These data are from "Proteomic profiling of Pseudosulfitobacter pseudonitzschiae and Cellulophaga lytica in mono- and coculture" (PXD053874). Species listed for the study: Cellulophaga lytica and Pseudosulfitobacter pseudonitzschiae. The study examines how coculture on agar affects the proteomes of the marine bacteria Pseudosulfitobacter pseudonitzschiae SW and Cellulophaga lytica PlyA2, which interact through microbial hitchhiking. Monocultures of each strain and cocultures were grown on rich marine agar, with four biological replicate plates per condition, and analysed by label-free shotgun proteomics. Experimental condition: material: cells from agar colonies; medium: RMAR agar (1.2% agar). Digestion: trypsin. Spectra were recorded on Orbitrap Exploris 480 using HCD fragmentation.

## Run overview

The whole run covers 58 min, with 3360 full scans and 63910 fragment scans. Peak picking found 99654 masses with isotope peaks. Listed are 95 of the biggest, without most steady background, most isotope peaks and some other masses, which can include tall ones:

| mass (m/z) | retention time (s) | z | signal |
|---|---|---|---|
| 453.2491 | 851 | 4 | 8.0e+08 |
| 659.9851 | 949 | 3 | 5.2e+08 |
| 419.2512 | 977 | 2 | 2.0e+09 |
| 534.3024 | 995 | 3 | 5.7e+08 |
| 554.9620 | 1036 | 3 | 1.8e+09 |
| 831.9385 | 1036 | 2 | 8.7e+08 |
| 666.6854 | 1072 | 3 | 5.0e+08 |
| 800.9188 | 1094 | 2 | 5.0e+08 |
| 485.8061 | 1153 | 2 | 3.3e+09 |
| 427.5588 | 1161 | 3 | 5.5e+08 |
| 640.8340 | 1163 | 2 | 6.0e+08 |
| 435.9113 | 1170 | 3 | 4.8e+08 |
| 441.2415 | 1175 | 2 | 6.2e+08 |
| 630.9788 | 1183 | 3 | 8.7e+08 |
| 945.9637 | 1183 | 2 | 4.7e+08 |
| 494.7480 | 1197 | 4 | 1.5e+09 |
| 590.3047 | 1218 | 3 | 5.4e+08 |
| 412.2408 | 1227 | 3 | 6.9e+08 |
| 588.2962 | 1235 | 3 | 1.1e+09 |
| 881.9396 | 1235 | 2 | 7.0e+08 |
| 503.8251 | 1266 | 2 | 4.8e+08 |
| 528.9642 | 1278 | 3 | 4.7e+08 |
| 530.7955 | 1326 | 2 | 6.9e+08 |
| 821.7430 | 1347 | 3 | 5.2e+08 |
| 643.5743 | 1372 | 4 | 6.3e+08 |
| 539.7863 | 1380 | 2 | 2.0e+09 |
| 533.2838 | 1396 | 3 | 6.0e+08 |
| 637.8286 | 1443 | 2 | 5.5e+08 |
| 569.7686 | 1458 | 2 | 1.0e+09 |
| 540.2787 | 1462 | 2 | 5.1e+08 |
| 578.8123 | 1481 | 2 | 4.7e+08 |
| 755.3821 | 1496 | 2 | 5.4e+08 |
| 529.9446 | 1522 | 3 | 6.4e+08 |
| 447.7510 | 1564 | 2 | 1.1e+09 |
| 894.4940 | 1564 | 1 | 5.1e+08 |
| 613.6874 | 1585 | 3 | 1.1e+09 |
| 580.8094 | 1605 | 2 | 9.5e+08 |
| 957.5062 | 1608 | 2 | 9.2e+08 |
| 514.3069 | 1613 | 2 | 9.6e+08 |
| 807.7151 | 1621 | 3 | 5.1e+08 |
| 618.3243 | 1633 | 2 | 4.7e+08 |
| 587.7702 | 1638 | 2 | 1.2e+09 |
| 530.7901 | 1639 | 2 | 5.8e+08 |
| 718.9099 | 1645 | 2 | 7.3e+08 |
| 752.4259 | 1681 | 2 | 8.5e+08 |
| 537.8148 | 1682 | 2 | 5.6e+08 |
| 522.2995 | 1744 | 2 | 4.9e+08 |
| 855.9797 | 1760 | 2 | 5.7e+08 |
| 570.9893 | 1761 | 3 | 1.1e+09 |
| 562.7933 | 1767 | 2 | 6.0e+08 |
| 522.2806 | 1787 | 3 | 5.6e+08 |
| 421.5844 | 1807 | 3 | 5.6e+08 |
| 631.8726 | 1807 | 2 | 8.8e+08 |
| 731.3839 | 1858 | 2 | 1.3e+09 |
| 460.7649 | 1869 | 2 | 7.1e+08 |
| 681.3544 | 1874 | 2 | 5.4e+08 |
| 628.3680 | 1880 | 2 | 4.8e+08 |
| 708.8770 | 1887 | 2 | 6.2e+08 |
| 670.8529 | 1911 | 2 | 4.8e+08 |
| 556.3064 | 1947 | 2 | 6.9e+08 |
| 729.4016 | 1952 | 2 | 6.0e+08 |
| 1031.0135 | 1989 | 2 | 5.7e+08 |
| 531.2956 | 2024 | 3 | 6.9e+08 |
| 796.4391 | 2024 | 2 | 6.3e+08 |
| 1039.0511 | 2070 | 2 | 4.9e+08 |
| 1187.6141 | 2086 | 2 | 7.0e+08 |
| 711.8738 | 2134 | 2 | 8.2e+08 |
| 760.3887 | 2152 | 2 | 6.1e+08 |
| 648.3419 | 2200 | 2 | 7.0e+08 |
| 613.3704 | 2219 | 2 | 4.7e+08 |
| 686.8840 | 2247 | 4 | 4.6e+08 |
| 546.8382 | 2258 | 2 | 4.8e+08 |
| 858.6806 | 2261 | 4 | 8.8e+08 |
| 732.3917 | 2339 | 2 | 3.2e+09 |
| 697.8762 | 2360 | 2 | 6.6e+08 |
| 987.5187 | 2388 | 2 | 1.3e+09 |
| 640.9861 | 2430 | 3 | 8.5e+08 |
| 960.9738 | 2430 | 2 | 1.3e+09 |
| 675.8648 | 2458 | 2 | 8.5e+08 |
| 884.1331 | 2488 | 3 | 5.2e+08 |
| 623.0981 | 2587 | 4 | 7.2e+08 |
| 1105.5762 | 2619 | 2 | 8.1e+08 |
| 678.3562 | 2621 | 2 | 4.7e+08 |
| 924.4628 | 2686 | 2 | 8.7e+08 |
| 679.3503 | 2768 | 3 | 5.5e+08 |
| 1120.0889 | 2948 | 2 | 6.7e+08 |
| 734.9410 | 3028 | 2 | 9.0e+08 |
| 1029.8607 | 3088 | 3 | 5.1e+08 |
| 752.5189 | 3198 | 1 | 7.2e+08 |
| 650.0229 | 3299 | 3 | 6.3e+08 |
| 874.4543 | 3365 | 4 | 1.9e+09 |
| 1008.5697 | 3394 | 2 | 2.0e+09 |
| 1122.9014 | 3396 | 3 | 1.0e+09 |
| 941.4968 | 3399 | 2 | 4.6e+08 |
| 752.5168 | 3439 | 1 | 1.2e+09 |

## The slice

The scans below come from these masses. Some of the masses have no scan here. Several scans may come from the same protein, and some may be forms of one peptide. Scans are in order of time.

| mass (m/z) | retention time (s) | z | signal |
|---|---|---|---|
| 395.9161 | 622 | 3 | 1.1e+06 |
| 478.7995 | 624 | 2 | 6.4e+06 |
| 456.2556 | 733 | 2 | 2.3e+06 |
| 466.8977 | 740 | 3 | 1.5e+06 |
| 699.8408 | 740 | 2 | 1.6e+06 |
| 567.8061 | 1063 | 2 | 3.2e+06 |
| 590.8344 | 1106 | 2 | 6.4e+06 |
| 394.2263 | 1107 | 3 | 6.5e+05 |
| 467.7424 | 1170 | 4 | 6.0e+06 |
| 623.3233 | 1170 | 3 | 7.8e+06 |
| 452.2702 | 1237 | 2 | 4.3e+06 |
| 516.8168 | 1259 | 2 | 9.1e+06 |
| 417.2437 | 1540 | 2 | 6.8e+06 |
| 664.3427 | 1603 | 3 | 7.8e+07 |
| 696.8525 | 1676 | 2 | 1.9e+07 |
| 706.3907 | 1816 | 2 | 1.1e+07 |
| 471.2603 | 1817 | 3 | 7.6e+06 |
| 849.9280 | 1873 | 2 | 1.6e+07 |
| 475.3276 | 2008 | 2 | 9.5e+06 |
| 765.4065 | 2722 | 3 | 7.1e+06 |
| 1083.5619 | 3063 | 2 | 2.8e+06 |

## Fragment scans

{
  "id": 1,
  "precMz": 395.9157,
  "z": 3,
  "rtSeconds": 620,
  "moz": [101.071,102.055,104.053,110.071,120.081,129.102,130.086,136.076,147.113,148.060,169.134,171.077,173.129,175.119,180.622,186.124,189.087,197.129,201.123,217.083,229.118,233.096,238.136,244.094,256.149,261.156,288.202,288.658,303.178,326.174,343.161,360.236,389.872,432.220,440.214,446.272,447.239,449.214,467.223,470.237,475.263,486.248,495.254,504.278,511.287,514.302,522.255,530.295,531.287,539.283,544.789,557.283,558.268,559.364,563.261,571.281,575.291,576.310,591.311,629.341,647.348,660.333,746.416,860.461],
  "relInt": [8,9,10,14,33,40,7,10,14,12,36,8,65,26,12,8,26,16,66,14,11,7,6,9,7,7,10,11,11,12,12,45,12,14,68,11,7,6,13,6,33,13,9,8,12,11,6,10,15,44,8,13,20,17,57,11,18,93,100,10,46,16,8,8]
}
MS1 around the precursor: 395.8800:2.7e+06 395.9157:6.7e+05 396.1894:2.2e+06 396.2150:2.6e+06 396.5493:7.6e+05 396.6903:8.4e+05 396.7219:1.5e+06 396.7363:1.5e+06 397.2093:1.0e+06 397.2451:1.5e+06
Fragment ions: {"y1": 147.113, "y4": 446.272, "y5": 559.364, "b5": 514.302, "y1-H2O": 129.102, "y1-NH3": 130.086}
Match: TKVNAILGNKK
P(correct): 90%
Also possible: n/a
From: DUF4252 domain-containing protein (Celly_0148, F0RG23)

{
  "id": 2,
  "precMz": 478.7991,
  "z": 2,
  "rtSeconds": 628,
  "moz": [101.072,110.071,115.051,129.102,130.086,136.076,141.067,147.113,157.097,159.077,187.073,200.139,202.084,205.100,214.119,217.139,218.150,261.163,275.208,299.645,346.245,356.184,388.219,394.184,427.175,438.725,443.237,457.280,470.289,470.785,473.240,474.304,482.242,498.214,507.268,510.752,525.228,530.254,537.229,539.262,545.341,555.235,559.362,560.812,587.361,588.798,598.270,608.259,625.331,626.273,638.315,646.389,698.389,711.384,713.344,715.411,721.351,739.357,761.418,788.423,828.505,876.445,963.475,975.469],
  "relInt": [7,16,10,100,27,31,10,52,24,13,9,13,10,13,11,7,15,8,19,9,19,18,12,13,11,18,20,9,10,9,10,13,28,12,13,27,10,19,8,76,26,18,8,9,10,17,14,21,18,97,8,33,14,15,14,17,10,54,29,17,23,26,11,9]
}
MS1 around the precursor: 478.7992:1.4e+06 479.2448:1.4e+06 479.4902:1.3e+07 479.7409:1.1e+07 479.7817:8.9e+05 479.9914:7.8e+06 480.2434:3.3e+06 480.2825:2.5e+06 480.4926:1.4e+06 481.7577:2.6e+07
Fragment ions: {"y1": 147.113, "y6": 587.361, "y7": 715.411, "y8": 828.505, "y1-H2O": 129.102, "y1-NH3": 130.086, "y7-NH3": 698.389, "parent-NH3++": 470.289, "immonium Q": 101.072}
Match: KLQGNGLVK
P(correct): 85%
Also possible: n/a
From: 3,4-dihydroxy-2-butanone 4-phosphate synthase (ribB, F0RDB2)
Looks chimeric with: TMGHAGAIVGGSDDTAQAKK (4+), giving y2 275.208, y3 346.245, b4 427.175, y4 474.304, b5 498.214, y5 545.341, b6 555.235, b7 626.273, y6 646.389, b8 739.357, y7 761.418, y8 876.445, y9 963.475

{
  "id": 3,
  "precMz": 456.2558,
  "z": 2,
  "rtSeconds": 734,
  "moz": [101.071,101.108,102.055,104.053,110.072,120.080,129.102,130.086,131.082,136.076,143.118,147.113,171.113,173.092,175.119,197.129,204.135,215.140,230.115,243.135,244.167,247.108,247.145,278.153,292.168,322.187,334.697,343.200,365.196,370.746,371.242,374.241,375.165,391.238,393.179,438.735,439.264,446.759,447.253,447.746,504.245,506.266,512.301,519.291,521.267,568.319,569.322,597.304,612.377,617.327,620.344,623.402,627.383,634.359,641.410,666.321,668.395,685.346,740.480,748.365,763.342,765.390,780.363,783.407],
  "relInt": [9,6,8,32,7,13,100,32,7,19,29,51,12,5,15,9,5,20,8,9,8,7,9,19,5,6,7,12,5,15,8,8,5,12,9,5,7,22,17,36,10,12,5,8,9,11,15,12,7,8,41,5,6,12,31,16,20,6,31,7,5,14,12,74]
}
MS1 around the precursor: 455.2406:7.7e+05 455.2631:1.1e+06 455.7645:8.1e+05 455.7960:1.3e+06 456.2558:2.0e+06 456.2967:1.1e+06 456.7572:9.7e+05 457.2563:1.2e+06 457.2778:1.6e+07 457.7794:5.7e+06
Fragment ions: {"y1": 147.113, "y2": 278.153, "y3": 391.238, "y4": 519.291, "y5": 620.344, "y6": 783.407, "b2": 292.168, "b4": 521.267, "b5": 634.359, "b6": 765.390, "y1-H2O": 129.102, "y1-NH3": 130.086, "b4-NH3": 504.245, "b5-NH3": 617.327, "b6-NH3": 748.365, "a1": 101.108, "parent-H2O++": 447.253, "parent-NH3++": 447.746, "int(TQ)": 230.115, "int(TQL)": 343.200, "int(YTQ-H2O)": 375.165, "int(YTQ)": 393.179, "immonium Q": 101.071, "immonium M": 104.053, "immonium Y": 136.076}
Match: KYTQLMK
P(correct): 99%
Also possible: n/a
From: DUF4252 domain-containing protein (Celly_0148, F0RG23)

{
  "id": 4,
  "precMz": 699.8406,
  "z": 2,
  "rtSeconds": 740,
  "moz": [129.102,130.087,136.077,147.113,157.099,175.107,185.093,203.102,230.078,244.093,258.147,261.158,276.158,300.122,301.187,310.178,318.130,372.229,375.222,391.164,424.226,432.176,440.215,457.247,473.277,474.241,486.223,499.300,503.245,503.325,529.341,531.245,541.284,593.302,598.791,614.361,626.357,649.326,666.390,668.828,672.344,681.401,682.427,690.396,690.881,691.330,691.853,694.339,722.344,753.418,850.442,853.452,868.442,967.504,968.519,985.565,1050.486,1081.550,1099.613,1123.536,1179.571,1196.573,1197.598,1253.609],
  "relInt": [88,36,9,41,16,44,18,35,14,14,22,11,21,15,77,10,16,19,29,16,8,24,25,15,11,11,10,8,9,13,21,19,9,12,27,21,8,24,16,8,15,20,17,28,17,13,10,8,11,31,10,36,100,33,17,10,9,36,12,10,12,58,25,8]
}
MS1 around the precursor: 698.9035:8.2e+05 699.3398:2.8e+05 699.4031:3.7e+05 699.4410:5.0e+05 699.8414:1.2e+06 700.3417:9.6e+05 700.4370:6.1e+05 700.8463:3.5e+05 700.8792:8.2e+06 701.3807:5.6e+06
Fragment ions: {"y1": 147.113, "y2": 276.158, "y3": 375.222, "y4": 503.325, "y5": 666.390, "y6": 753.418, "y7": 868.442, "y8": 967.504, "y9": 1081.550, "y9++": 541.284, "y10": 1196.573, "y10++": 598.791, "y11++": 649.326, "b2": 203.102, "b3": 318.130, "b4": 432.176, "b5": 531.245, "b10": 1123.536, "y1-H2O": 129.102, "y1-NH3": 130.087, "y2-H2O": 258.147, "y7-H2O": 850.442, "y10-NH3": 1179.571, "b2-H2O": 185.093, "b3-H2O": 300.122, "a2": 175.107, "a5": 503.245, "parent-NH3++": 691.330, "int(DN)": 230.078, "immonium Y": 136.077}
Match: TTDNVDSYKVEK
P(correct): 99%
Also possible: n/a
From: DUF4252 domain-containing protein (Celly_0148, F0RG23)

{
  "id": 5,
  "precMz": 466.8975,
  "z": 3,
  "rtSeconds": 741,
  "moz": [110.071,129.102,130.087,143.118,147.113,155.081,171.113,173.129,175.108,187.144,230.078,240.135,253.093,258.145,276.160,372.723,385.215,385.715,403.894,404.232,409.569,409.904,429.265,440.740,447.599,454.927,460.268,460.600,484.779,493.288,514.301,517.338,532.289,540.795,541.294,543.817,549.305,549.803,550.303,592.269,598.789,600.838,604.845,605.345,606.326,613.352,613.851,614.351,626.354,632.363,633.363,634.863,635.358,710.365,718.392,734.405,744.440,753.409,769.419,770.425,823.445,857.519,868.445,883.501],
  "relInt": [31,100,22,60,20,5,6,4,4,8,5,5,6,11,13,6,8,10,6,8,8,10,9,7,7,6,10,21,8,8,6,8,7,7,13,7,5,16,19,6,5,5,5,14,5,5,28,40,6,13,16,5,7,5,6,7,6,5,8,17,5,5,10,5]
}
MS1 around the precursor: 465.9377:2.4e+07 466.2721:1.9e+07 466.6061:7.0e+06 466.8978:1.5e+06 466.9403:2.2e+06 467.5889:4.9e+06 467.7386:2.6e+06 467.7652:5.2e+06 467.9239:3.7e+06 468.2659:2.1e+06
The same neutral mass as scan 4, at another charge and at about the same time. Shared peaks include scan 4's y1, y2, y6, y7 and y10++.
Fragment ions: {"y1": 147.113, "y2": 276.160, "y6": 753.409, "y7": 868.445, "y10++": 598.789, "y1-H2O": 129.102, "y1-NH3": 130.087, "y2-H2O": 258.145, "a2": 175.108}
Match: TTDNVDSYKVEK
P(correct): 90%
Also possible: n/a
From: DUF4252 domain-containing protein (Celly_0148, F0RG23)

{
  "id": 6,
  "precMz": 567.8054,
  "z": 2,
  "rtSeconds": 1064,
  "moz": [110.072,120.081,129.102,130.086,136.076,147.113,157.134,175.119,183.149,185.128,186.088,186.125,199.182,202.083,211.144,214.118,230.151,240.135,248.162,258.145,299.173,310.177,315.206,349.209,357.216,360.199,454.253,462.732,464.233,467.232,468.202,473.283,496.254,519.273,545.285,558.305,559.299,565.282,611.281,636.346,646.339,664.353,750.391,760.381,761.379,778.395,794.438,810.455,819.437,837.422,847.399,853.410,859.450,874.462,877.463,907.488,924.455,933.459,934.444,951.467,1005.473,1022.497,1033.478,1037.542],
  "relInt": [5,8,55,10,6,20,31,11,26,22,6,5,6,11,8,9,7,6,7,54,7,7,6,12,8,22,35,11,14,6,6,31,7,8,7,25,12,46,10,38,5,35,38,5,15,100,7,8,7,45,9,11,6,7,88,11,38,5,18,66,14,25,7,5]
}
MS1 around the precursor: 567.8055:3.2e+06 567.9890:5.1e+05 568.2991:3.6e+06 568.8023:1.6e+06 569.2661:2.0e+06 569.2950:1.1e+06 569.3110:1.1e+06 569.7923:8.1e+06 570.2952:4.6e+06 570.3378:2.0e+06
Fragment ions: {"y1": 147.113, "y2": 248.162, "y3": 349.209, "y4": 464.233, "y5": 565.282, "y6": 664.353, "y7": 778.395, "y8": 877.463, "b3": 258.145, "b4": 357.216, "y1-H2O": 129.102, "y1-NH3": 130.086, "y6-H2O": 646.339, "y7-H2O": 760.381, "y7-NH3": 761.379, "y8-H2O": 859.450, "b3-H2O": 240.135, "a3": 230.151, "parent-NH3++": 559.299}
Match: SGIVNVTDTTK
P(correct): 99%
Also possible: n/a
From: Uncharacterized protein (Celly_1683, F0RAV1)
Looks chimeric with: LANSNYLNAR (2+), giving y1 175.119, b2 185.128, b3 299.173, y3 360.199, y4 473.283, y5 636.346, y6 750.391, y7 837.422, y8 951.467, y9 1022.497

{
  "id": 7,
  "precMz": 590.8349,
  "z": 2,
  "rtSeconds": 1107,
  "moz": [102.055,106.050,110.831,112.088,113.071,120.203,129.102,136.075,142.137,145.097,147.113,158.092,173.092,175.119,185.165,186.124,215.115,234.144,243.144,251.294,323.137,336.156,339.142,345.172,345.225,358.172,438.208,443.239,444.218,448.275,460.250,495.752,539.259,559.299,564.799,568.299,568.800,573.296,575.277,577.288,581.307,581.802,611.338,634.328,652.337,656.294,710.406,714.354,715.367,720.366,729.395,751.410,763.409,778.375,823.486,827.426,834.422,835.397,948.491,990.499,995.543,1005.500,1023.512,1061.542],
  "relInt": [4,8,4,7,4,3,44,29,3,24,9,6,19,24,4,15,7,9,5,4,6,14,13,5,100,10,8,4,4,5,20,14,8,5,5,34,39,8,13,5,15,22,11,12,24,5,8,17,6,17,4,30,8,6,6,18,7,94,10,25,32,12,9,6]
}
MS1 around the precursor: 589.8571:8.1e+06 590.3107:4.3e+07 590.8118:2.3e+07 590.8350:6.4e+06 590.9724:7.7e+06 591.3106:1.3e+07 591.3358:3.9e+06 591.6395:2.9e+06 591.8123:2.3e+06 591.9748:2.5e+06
Fragment ions: {"y1": 147.113, "y2": 234.144, "y4": 448.275, "y5": 611.338, "y6": 710.406, "y7": 823.486, "y9": 995.543, "b2": 186.124, "b3": 243.144, "b4": 358.172, "b8": 834.422, "y1-H2O": 129.102, "b7-H2O": 715.367, "immonium Y": 136.075}
Match: GKGDIVYTISK
P(correct): 99%
Also possible: n/a
From: Uncharacterized protein (Celly_1683, F0RAV1)
Looks chimeric with: SNHVTLVLESNNKTQS (3+), giving y1 106.050, b3 339.142, b4 438.208, b5 539.259, b6 652.337, b7 751.410

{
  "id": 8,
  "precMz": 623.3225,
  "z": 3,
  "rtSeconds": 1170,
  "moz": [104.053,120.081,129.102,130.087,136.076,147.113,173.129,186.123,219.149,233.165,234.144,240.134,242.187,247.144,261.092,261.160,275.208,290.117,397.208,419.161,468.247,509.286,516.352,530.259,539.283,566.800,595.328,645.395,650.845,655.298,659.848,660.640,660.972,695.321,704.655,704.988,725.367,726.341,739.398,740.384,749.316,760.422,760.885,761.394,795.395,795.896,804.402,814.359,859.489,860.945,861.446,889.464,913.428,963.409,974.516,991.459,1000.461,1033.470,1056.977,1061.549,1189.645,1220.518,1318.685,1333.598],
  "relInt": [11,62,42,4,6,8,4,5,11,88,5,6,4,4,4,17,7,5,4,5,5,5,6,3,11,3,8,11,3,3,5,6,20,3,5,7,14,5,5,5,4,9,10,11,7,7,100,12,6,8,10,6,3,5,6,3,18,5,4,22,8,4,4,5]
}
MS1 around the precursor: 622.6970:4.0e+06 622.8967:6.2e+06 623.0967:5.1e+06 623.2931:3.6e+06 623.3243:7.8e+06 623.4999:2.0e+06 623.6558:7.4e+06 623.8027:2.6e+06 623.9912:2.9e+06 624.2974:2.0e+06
Fragment ions: {"y1": 147.113, "y2": 275.208, "y5": 516.352, "y6": 645.395, "y7": 760.422, "y8": 859.489, "y9": 974.516, "y10": 1061.549, "y11": 1189.645, "y11++": 595.328, "y12": 1318.685, "y12++": 659.848, "y13++": 725.367, "y14++": 760.885, "y15++": 804.402, "y16++": 860.945, "b2": 261.160, "y1-H2O": 129.102, "y1-NH3": 130.087, "y12-H2O++": 650.845, "y15-H2O++": 795.395, "y15-NH3++": 795.896, "b9-H2O": 991.459, "a2": 233.165, "int(LK)": 242.187, "int(ME)": 261.092, "int(SAM)": 290.117, "int(SAME)": 419.161, "immonium M": 104.053, "immonium F": 120.081, "y16++ isotope": 861.446}
Match: FISAMEKSDVDEGALKK
P(correct): 99%
Also possible: n/a
From: DUF4252 domain-containing protein (Celly_0148, F0RG23)
Looks chimeric with: SGKEQPQTTHADRYHENMPYSIAAYSK (5+), giving y2 234.144, y3 397.208, y4 468.247, b5 530.259, y5 539.283, y7 739.398

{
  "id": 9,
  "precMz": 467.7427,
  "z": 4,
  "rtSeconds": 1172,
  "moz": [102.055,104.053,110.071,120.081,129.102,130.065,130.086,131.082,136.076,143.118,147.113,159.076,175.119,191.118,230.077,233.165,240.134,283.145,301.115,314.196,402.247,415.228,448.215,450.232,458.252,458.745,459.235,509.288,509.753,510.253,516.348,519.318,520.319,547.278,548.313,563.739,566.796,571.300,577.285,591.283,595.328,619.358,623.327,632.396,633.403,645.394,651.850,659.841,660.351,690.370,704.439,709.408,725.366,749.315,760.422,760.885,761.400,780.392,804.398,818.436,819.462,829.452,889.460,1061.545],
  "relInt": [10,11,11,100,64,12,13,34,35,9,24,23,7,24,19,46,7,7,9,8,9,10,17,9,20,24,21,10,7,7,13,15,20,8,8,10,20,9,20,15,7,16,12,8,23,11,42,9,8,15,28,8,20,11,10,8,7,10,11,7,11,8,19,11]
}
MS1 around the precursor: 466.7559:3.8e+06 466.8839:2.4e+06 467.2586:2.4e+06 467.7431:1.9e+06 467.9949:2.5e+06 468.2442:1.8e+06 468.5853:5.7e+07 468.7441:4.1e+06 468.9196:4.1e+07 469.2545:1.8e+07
The same neutral mass as scan 8, in a different charge state and at about the same time. Shared peaks include scan 8's y6, y7, y10, y11++, y12++, y13++, y14++ and y15++.
Fragment ions: {"y1": 147.113, "y5": 516.348, "y6": 645.394, "y7": 760.422, "y10": 1061.545, "y11++": 595.328, "y12++": 659.841, "y13++": 725.366, "y14++": 760.885, "y15++": 804.398, "y1-H2O": 129.102, "y1-NH3": 130.086, "y6-H2O++": 314.196, "a2": 233.165, "immonium E": 102.055, "immonium M": 104.053, "immonium F": 120.081}
Match: FISAMEKSDVDEGALKK
P(correct): 99%
Also possible: n/a
From: DUF4252 domain-containing protein (Celly_0148, F0RG23)

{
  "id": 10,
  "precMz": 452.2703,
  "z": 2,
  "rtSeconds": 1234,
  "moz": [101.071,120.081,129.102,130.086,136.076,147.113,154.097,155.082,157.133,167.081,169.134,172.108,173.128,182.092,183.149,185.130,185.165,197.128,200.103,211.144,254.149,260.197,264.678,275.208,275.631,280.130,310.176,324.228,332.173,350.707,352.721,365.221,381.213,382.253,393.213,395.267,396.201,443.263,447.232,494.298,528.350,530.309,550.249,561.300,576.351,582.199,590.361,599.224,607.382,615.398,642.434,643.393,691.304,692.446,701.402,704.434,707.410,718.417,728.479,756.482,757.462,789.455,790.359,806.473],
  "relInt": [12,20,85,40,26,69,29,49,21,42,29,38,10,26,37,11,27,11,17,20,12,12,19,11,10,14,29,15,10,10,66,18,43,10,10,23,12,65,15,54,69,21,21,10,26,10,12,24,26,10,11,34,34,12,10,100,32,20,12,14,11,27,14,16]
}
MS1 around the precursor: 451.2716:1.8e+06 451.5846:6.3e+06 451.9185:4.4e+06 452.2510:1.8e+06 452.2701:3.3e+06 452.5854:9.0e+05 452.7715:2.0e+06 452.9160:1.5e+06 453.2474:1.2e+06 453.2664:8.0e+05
Fragment ions: {"y1": 147.113, "y2": 310.176, "y3": 381.213, "y4": 494.298, "y5": 607.382, "y6": 704.434, "y6++": 352.721, "b2": 200.103, "y1-H2O": 129.102, "y1-NH3": 130.086, "b2-H2O": 182.092, "b3-NH3": 280.130, "b4-NH3": 393.213, "b6-H2O": 576.351, "a1": 101.071, "a2": 172.108, "parent-H2O++": 443.263, "int(IA-CO)": 157.133, "int(PI-CO)": 183.149, "int(IA)": 185.130, "int(PI)": 211.144, "int(PII)": 324.228, "int(APII)": 395.267, "immonium Y": 136.076}
Match: QAPIIAYK
P(correct): 99%
Also possible: n/a
From: Uncharacterized protein (Celly_1683, F0RAV1)

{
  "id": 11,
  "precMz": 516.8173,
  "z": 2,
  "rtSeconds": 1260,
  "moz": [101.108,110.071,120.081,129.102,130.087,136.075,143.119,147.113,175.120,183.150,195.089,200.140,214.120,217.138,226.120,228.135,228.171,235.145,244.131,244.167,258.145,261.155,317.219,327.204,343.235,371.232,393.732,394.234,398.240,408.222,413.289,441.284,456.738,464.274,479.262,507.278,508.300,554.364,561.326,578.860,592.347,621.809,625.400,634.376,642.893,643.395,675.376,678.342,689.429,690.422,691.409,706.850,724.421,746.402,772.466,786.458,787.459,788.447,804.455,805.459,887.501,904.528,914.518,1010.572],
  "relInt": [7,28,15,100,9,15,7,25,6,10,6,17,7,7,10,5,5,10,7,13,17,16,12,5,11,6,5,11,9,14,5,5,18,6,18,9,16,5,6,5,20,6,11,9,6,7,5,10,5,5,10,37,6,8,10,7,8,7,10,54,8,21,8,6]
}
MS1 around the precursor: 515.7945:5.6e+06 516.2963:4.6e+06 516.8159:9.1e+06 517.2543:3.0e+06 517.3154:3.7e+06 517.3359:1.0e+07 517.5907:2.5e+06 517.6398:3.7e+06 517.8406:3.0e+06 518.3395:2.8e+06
Fragment ions: {"y1": 147.113, "y2": 261.155, "y3": 408.222, "y4": 479.262, "y5": 592.347, "y6": 691.409, "y7": 805.459, "y8": 904.528, "b2": 228.171, "b4": 441.284, "b5": 554.364, "b6": 625.400, "b7": 772.466, "y1-H2O": 129.102, "y1-NH3": 130.087, "y2-NH3": 244.131, "y8-NH3": 887.501, "a1": 101.108, "a4": 413.289, "parent-NH3++": 508.300, "int(NVL)": 327.204, "int(NVLA)": 398.240, "immonium F": 120.081}
Match: KVNVLAFNK
P(correct): 99%
Also possible: n/a
From: DUF4252 domain-containing protein (Celly_0148, F0RG23)

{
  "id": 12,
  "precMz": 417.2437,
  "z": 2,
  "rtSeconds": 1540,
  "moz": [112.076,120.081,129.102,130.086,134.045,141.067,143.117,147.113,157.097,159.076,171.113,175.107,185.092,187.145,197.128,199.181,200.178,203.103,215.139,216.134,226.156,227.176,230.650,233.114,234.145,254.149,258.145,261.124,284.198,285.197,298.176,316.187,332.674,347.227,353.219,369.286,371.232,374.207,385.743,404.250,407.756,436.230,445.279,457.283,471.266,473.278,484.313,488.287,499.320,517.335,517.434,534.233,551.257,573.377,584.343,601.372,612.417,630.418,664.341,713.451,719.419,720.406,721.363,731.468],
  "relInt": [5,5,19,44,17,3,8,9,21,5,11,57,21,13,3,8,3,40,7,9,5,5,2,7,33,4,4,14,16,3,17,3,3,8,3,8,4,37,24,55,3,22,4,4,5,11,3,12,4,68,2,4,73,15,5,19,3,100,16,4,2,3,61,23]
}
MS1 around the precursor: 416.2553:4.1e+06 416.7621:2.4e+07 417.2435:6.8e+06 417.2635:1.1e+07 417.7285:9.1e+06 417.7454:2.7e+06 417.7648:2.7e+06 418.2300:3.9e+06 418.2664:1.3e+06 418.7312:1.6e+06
Fragment ions: {"y1": 134.045, "y2": 233.114, "b4": 488.287, "b5": 601.372, "b4-NH3": 471.266, "b5-NH3": 584.343, "a2": 200.178, "a5": 573.377}
Match: KVPYLVD
P(correct): 40%
Also possible: n/a
From: Uncharacterized protein (Celly_1683, F0RAV1), if the peptide is right

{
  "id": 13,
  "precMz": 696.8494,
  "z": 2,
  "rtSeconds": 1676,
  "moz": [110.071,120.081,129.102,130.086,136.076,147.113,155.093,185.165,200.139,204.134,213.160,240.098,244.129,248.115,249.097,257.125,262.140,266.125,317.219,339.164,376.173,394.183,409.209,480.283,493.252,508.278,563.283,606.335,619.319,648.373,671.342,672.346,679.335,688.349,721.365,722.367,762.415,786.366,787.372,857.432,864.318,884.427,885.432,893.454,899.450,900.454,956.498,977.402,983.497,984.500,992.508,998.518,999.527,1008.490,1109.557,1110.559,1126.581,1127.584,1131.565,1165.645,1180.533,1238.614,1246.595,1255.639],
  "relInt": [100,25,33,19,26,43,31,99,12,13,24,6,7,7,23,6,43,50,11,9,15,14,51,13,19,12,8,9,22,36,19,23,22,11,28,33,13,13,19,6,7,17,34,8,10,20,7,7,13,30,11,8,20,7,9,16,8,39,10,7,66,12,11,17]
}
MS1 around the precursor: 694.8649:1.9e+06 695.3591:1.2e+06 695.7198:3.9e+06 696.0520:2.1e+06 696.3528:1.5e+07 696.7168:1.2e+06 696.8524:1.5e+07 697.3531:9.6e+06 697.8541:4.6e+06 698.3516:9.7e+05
Fragment ions: {"y1": 147.113, "y2": 204.134, "y3": 317.219, "y4": 480.283, "y6": 648.373, "y7": 762.415, "y8": 893.454, "y9": 1008.490, "y11": 1180.533, "b2": 213.160, "y1-H2O": 129.102, "y1-NH3": 130.086, "a2": 185.165, "immonium Y": 136.076}
Match: VIGDDMNPAYLGK
P(correct): 99%
Also possible: n/a
From: DUF4252 domain-containing protein (Celly_0148, F0RG23)
Looks chimeric with: HQQVIDYVFDK (2+), giving y2 262.140, b2 266.125, b3 394.183, y3 409.209, b4 493.252, y4 508.278, b5 606.335, y5 671.342, b6 721.365, y6 786.366, b7 884.427, y7 899.450, b8 983.497, y8 998.518, y9 1126.581

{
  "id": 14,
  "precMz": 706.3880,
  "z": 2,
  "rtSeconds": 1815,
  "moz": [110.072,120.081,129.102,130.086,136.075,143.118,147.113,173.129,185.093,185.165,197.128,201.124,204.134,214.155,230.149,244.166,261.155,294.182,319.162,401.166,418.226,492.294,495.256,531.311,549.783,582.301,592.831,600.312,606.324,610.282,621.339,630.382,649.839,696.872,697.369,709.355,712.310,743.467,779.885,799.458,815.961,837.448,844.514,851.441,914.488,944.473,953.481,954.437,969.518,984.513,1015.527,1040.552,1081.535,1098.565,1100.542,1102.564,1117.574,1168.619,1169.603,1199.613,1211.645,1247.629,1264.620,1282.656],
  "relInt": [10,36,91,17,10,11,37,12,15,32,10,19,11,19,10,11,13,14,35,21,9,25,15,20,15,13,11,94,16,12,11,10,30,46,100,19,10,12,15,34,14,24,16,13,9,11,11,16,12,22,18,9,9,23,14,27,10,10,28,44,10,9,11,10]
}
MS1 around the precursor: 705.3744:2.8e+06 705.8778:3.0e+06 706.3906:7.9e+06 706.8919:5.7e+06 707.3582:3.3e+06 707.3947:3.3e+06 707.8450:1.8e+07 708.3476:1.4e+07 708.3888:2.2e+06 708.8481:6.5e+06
Fragment ions: {"y1": 147.113, "y2": 261.155, "y4": 495.256, "y5": 610.282, "y6": 709.355, "y7": 837.448, "y8": 984.513, "y9": 1098.565, "y9++": 549.783, "y10": 1211.645, "y10++": 606.324, "y11++": 649.839, "b2": 201.124, "y1-H2O": 129.102, "y1-NH3": 130.086, "y9-NH3": 1081.535, "b11-H2O": 1247.629, "a2": 173.129, "immonium F": 120.081}
Match: ISLNFKVDSFNK
P(correct): 99%
Also possible: n/a
From: Uncharacterized protein (Celly_1683, F0RAV1)

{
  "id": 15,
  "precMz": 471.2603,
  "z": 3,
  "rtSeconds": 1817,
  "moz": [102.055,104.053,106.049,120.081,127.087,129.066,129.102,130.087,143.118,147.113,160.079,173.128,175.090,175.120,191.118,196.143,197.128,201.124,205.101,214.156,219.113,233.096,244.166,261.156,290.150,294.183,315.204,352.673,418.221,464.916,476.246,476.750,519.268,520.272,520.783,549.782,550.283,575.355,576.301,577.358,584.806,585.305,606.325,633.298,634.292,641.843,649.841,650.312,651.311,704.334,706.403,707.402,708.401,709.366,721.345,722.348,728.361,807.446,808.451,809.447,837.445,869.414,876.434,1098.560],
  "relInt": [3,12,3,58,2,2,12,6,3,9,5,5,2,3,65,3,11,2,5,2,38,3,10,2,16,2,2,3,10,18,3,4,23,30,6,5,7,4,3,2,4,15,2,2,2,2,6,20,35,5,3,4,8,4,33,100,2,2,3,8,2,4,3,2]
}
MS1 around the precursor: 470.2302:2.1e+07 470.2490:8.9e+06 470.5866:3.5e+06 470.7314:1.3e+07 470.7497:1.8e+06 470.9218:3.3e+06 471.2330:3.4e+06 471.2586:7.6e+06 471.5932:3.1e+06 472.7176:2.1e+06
The same neutral mass as scan 14, in a different charge state and at about the same time. The peaks in common include scan 14's b2, y1, y2, y7, y9, y9++, y10++ and y11++.
Fragment ions: {"y1": 147.113, "y2": 261.156, "y7": 837.445, "y9": 1098.560, "y9++": 549.782, "y10++": 606.325, "y11++": 649.841, "b2": 201.124, "y1-H2O": 129.102, "y1-NH3": 130.087, "a2": 173.128, "immonium F": 120.081, "y9++ isotope": 550.283}
Match: ISLNFKVDSFNK
P(correct): 99%
Also possible: n/a
From: Uncharacterized protein (Celly_1683, F0RAV1)
Looks chimeric with: AFAMTGWR (2+), giving y1 175.120, b2 219.113, b3 290.150, y3 418.221, y4 519.268, y5 650.312, y6 721.345

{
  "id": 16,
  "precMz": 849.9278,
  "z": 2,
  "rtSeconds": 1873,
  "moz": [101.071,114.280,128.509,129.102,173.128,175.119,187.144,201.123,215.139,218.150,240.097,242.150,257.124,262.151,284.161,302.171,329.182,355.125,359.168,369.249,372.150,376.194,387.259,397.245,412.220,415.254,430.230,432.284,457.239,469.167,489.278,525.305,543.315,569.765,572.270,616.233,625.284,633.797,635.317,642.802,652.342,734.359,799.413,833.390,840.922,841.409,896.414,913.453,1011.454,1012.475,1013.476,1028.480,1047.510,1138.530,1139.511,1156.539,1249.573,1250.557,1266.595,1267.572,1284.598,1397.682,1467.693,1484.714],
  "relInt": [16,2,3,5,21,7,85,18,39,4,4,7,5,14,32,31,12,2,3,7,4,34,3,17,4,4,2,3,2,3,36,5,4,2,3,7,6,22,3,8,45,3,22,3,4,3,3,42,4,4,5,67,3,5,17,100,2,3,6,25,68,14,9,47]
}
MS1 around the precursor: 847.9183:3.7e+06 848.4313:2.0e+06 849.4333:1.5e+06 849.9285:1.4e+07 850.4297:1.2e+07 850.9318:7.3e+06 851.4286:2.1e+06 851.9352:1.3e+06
Fragment ions: {"y1": 175.119, "y2": 262.151, "y3": 376.194, "y4": 489.278, "y5": 652.342, "y6": 799.413, "y7": 913.453, "y8": 1028.480, "y9": 1156.539, "y10": 1284.598, "y10++": 642.802, "y11": 1397.682, "y12": 1484.714, "b2": 215.139, "b3": 302.171, "b4": 415.254, "b5": 543.315, "b9": 1047.510, "y3-NH3": 359.168, "y5-NH3": 635.317, "y8-NH3": 1011.454, "y9-H2O": 1138.530, "y9-NH3": 1139.511, "y9-H2O++": 569.765, "y10-H2O": 1266.595, "y10-NH3": 1267.572, "y10-H2O++": 633.797, "y12-NH3": 1467.693, "b3-H2O": 284.161, "b4-H2O": 397.245, "b5-H2O": 525.305, "a2": 187.144, "a4": 387.259, "parent-H2O++": 840.922, "parent-NH3++": 841.409, "int(IS-CO)": 173.128, "int(IS)": 201.123, "int(LQ)": 242.150, "int(QQ)": 257.124, "int(SLQ)": 329.182, "int(QQD)": 372.150, "int(SLQQ)": 457.239, "immonium Q": 101.071}
Match: TISLQQDNFYLNSR
P(correct): 99%
Also possible: n/a
From: Uncharacterized protein (Celly_1683, F0RAV1)

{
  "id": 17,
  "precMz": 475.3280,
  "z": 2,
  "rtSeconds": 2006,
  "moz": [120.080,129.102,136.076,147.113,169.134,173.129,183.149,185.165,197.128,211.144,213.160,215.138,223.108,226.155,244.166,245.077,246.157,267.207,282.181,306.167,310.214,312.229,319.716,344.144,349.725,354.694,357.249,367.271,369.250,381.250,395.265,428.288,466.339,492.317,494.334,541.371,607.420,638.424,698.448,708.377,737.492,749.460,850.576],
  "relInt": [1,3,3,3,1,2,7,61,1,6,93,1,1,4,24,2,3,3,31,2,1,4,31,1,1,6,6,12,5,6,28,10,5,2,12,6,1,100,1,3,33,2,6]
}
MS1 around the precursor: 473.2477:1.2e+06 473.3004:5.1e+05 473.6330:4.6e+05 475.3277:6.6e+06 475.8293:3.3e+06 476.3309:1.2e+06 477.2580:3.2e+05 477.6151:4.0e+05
Fragment ions: {"y1": 147.113, "y2": 244.166, "y3": 357.249, "y4": 428.288, "y5": 541.371, "y6": 638.424, "y6++": 319.716, "y7": 737.492, "y7++": 369.250, "y8": 850.576, "b2": 213.160, "b3": 312.229, "y1-H2O": 129.102, "y2-H2O": 226.155, "a2": 185.165, "int(VP-CO)": 169.134, "int(PI-CO)": 183.149, "int(VP)": 197.128, "int(PI)": 211.144, "int(PIA)": 282.181, "int(LVP)": 310.214, "int(VPIA)": 381.250, "int(PIAL)": 395.265, "int(PIALP)": 492.317}
Match: VLVPIALPK
P(correct): 99%
Also possible: n/a
From: Uncharacterized protein (Celly_1683, F0RAV1)

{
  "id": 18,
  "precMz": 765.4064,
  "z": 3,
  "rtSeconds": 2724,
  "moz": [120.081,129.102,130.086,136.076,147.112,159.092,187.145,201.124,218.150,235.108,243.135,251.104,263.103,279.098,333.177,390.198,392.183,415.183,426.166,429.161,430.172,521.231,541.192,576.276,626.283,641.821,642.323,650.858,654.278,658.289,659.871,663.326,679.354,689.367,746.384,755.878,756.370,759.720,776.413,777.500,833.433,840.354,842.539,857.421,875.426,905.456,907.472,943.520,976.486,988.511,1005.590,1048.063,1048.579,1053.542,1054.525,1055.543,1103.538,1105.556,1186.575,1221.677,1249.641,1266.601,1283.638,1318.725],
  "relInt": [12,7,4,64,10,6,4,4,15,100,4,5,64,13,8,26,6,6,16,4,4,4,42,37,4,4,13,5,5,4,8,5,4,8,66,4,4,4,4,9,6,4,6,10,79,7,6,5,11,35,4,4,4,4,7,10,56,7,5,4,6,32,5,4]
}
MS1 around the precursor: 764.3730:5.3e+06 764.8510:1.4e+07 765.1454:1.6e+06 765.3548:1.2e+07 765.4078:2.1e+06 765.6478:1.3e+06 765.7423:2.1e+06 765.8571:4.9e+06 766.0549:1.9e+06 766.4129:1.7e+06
Fragment ions: {"y1": 147.112, "y3++": 187.145, "y6": 777.500, "y8": 1005.590, "y10": 1221.677, "y11": 1318.725, "y11++": 659.871, "b5": 663.326, "b6": 776.413, "b7": 905.456, "b8": 976.486, "y1-H2O": 129.102, "y1-NH3": 130.086, "y11-H2O++": 650.858, "b9-H2O": 1055.543, "parent-NH3+++": 759.720, "immonium Y": 136.076, "immonium W": 159.092}
Match: KANYWLEAPDTDLYQLIIK
P(correct): 99%
Also possible: n/a
From: Uncharacterized protein (Celly_1683, F0RAV1)
Looks chimeric with: DFYDIEGLWGDAK (2+), giving y2 218.150, b2 263.103, y3 333.177, y4 390.198, b3 426.166, b4 541.192, y5 576.276, b5 654.278, y6 689.367, y7 746.384, y8 875.426, y9 988.511, y10 1103.538, y11 1266.601

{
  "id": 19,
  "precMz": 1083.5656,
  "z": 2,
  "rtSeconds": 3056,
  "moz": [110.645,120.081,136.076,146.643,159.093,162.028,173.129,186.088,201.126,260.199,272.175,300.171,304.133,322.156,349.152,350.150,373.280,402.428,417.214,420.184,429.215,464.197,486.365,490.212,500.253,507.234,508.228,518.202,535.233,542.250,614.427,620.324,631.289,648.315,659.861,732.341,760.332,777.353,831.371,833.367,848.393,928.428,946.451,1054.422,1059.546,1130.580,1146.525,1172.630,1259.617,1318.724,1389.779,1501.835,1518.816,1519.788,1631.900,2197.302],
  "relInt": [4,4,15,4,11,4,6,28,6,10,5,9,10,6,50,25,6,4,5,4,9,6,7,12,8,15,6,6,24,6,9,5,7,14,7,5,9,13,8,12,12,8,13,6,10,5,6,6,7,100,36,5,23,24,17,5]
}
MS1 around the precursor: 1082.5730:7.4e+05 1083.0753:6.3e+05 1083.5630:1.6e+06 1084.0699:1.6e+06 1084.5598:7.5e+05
Compared with scan 18, the neutral mass is about 128.08 Da lighter. Shared peaks include that scan's y11 and y11++. Moved by the same mass: scan 18's b5 to 535.233 (b4 here), b8 to 848.393 (b7 here).
Fragment ions: {"y2": 260.199, "y3": 373.280, "y4": 486.365, "y5": 614.427, "y11": 1318.724, "y11++": 659.861, "y12": 1389.779, "y13": 1518.816, "y14": 1631.900, "b2": 186.088, "b3": 349.152, "b4": 535.233, "b5": 648.315, "b6": 777.353, "b7": 848.393, "b4-NH3": 518.202, "b5-NH3": 631.289, "b6-NH3": 760.332, "b7-NH3": 831.371, "b8-NH3": 928.428, "a4": 507.234, "a5": 620.324, "int(WL-CO)": 272.175, "int(WL)": 300.171, "int(YW-CO)": 322.156, "int(YW)": 350.150, "int(WLE)": 429.215, "int(NYW)": 464.197, "int(WLEA)": 500.253, "int(PDTDL)": 542.250, "immonium Y": 136.076, "immonium W": 159.093}
Match: ANYWLEAPDTDLYQLIIK
P(correct): 99%
Also possible: n/a
From: Uncharacterized protein (Celly_1683, F0RAV1)

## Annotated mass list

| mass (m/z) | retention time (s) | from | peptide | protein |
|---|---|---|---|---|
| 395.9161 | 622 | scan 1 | TKVNAILGNKK | DUF4252 domain-containing protein (F0RG23) |
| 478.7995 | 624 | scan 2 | KLQGNGLVK | ribB |
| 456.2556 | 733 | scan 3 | KYTQLMK | DUF4252 domain-containing protein (F0RG23) |
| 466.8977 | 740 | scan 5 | TTDNVDSYKVEK | DUF4252 domain-containing protein (F0RG23) |
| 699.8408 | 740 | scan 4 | TTDNVDSYKVEK | DUF4252 domain-containing protein (F0RG23) |
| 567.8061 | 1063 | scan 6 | SGIVNVTDTTK | Uncharacterized protein (F0RAV1) |
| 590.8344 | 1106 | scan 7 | GKGDIVYTISK | Uncharacterized protein (F0RAV1) |
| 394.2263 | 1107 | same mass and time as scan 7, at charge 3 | GKGDIVYTISK | Uncharacterized protein (F0RAV1) |
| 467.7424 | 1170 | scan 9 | FISAMEKSDVDEGALKK | DUF4252 domain-containing protein (F0RG23) |
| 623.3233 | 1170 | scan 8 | FISAMEKSDVDEGALKK | DUF4252 domain-containing protein (F0RG23) |
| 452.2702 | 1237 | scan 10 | QAPIIAYK | Uncharacterized protein (F0RAV1) |
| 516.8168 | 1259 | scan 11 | KVNVLAFNK | DUF4252 domain-containing protein (F0RG23) |
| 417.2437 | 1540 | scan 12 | KVPYLVD (only a guess) | Uncharacterized protein (F0RAV1), if the peptide is right |
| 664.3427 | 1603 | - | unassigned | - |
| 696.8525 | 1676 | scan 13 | VIGDDMNPAYLGK | DUF4252 domain-containing protein (F0RG23) |
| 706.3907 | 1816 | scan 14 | ISLNFKVDSFNK | Uncharacterized protein (F0RAV1) |
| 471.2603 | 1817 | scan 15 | ISLNFKVDSFNK | Uncharacterized protein (F0RAV1) |
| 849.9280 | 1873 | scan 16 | TISLQQDNFYLNSR | Uncharacterized protein (F0RAV1) |
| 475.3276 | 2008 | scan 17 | VLVPIALPK | Uncharacterized protein (F0RAV1) |
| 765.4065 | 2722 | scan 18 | KANYWLEAPDTDLYQLIIK | Uncharacterized protein (F0RAV1) |
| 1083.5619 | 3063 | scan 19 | ANYWLEAPDTDLYQLIIK | Uncharacterized protein (F0RAV1) |

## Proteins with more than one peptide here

- Scans 1, 3, 4, 5, 8, 9, 11 and 13: 6 peptides of DUF4252 domain-containing protein (Celly_0148, F0RG23). These scans cover residues 70-107 and 145-174 of its 181 residues.
- Scans 6, 7, 10, 14, 15, 16, 17, 18 and 19: 8 peptides of Uncharacterized protein (Celly_1683, F0RAV1). These scans cover residues 55-65, 80-98, 107-126, 148-161, 173-181 and 270-280 of its 331 residues. Scan 12 may belong here too.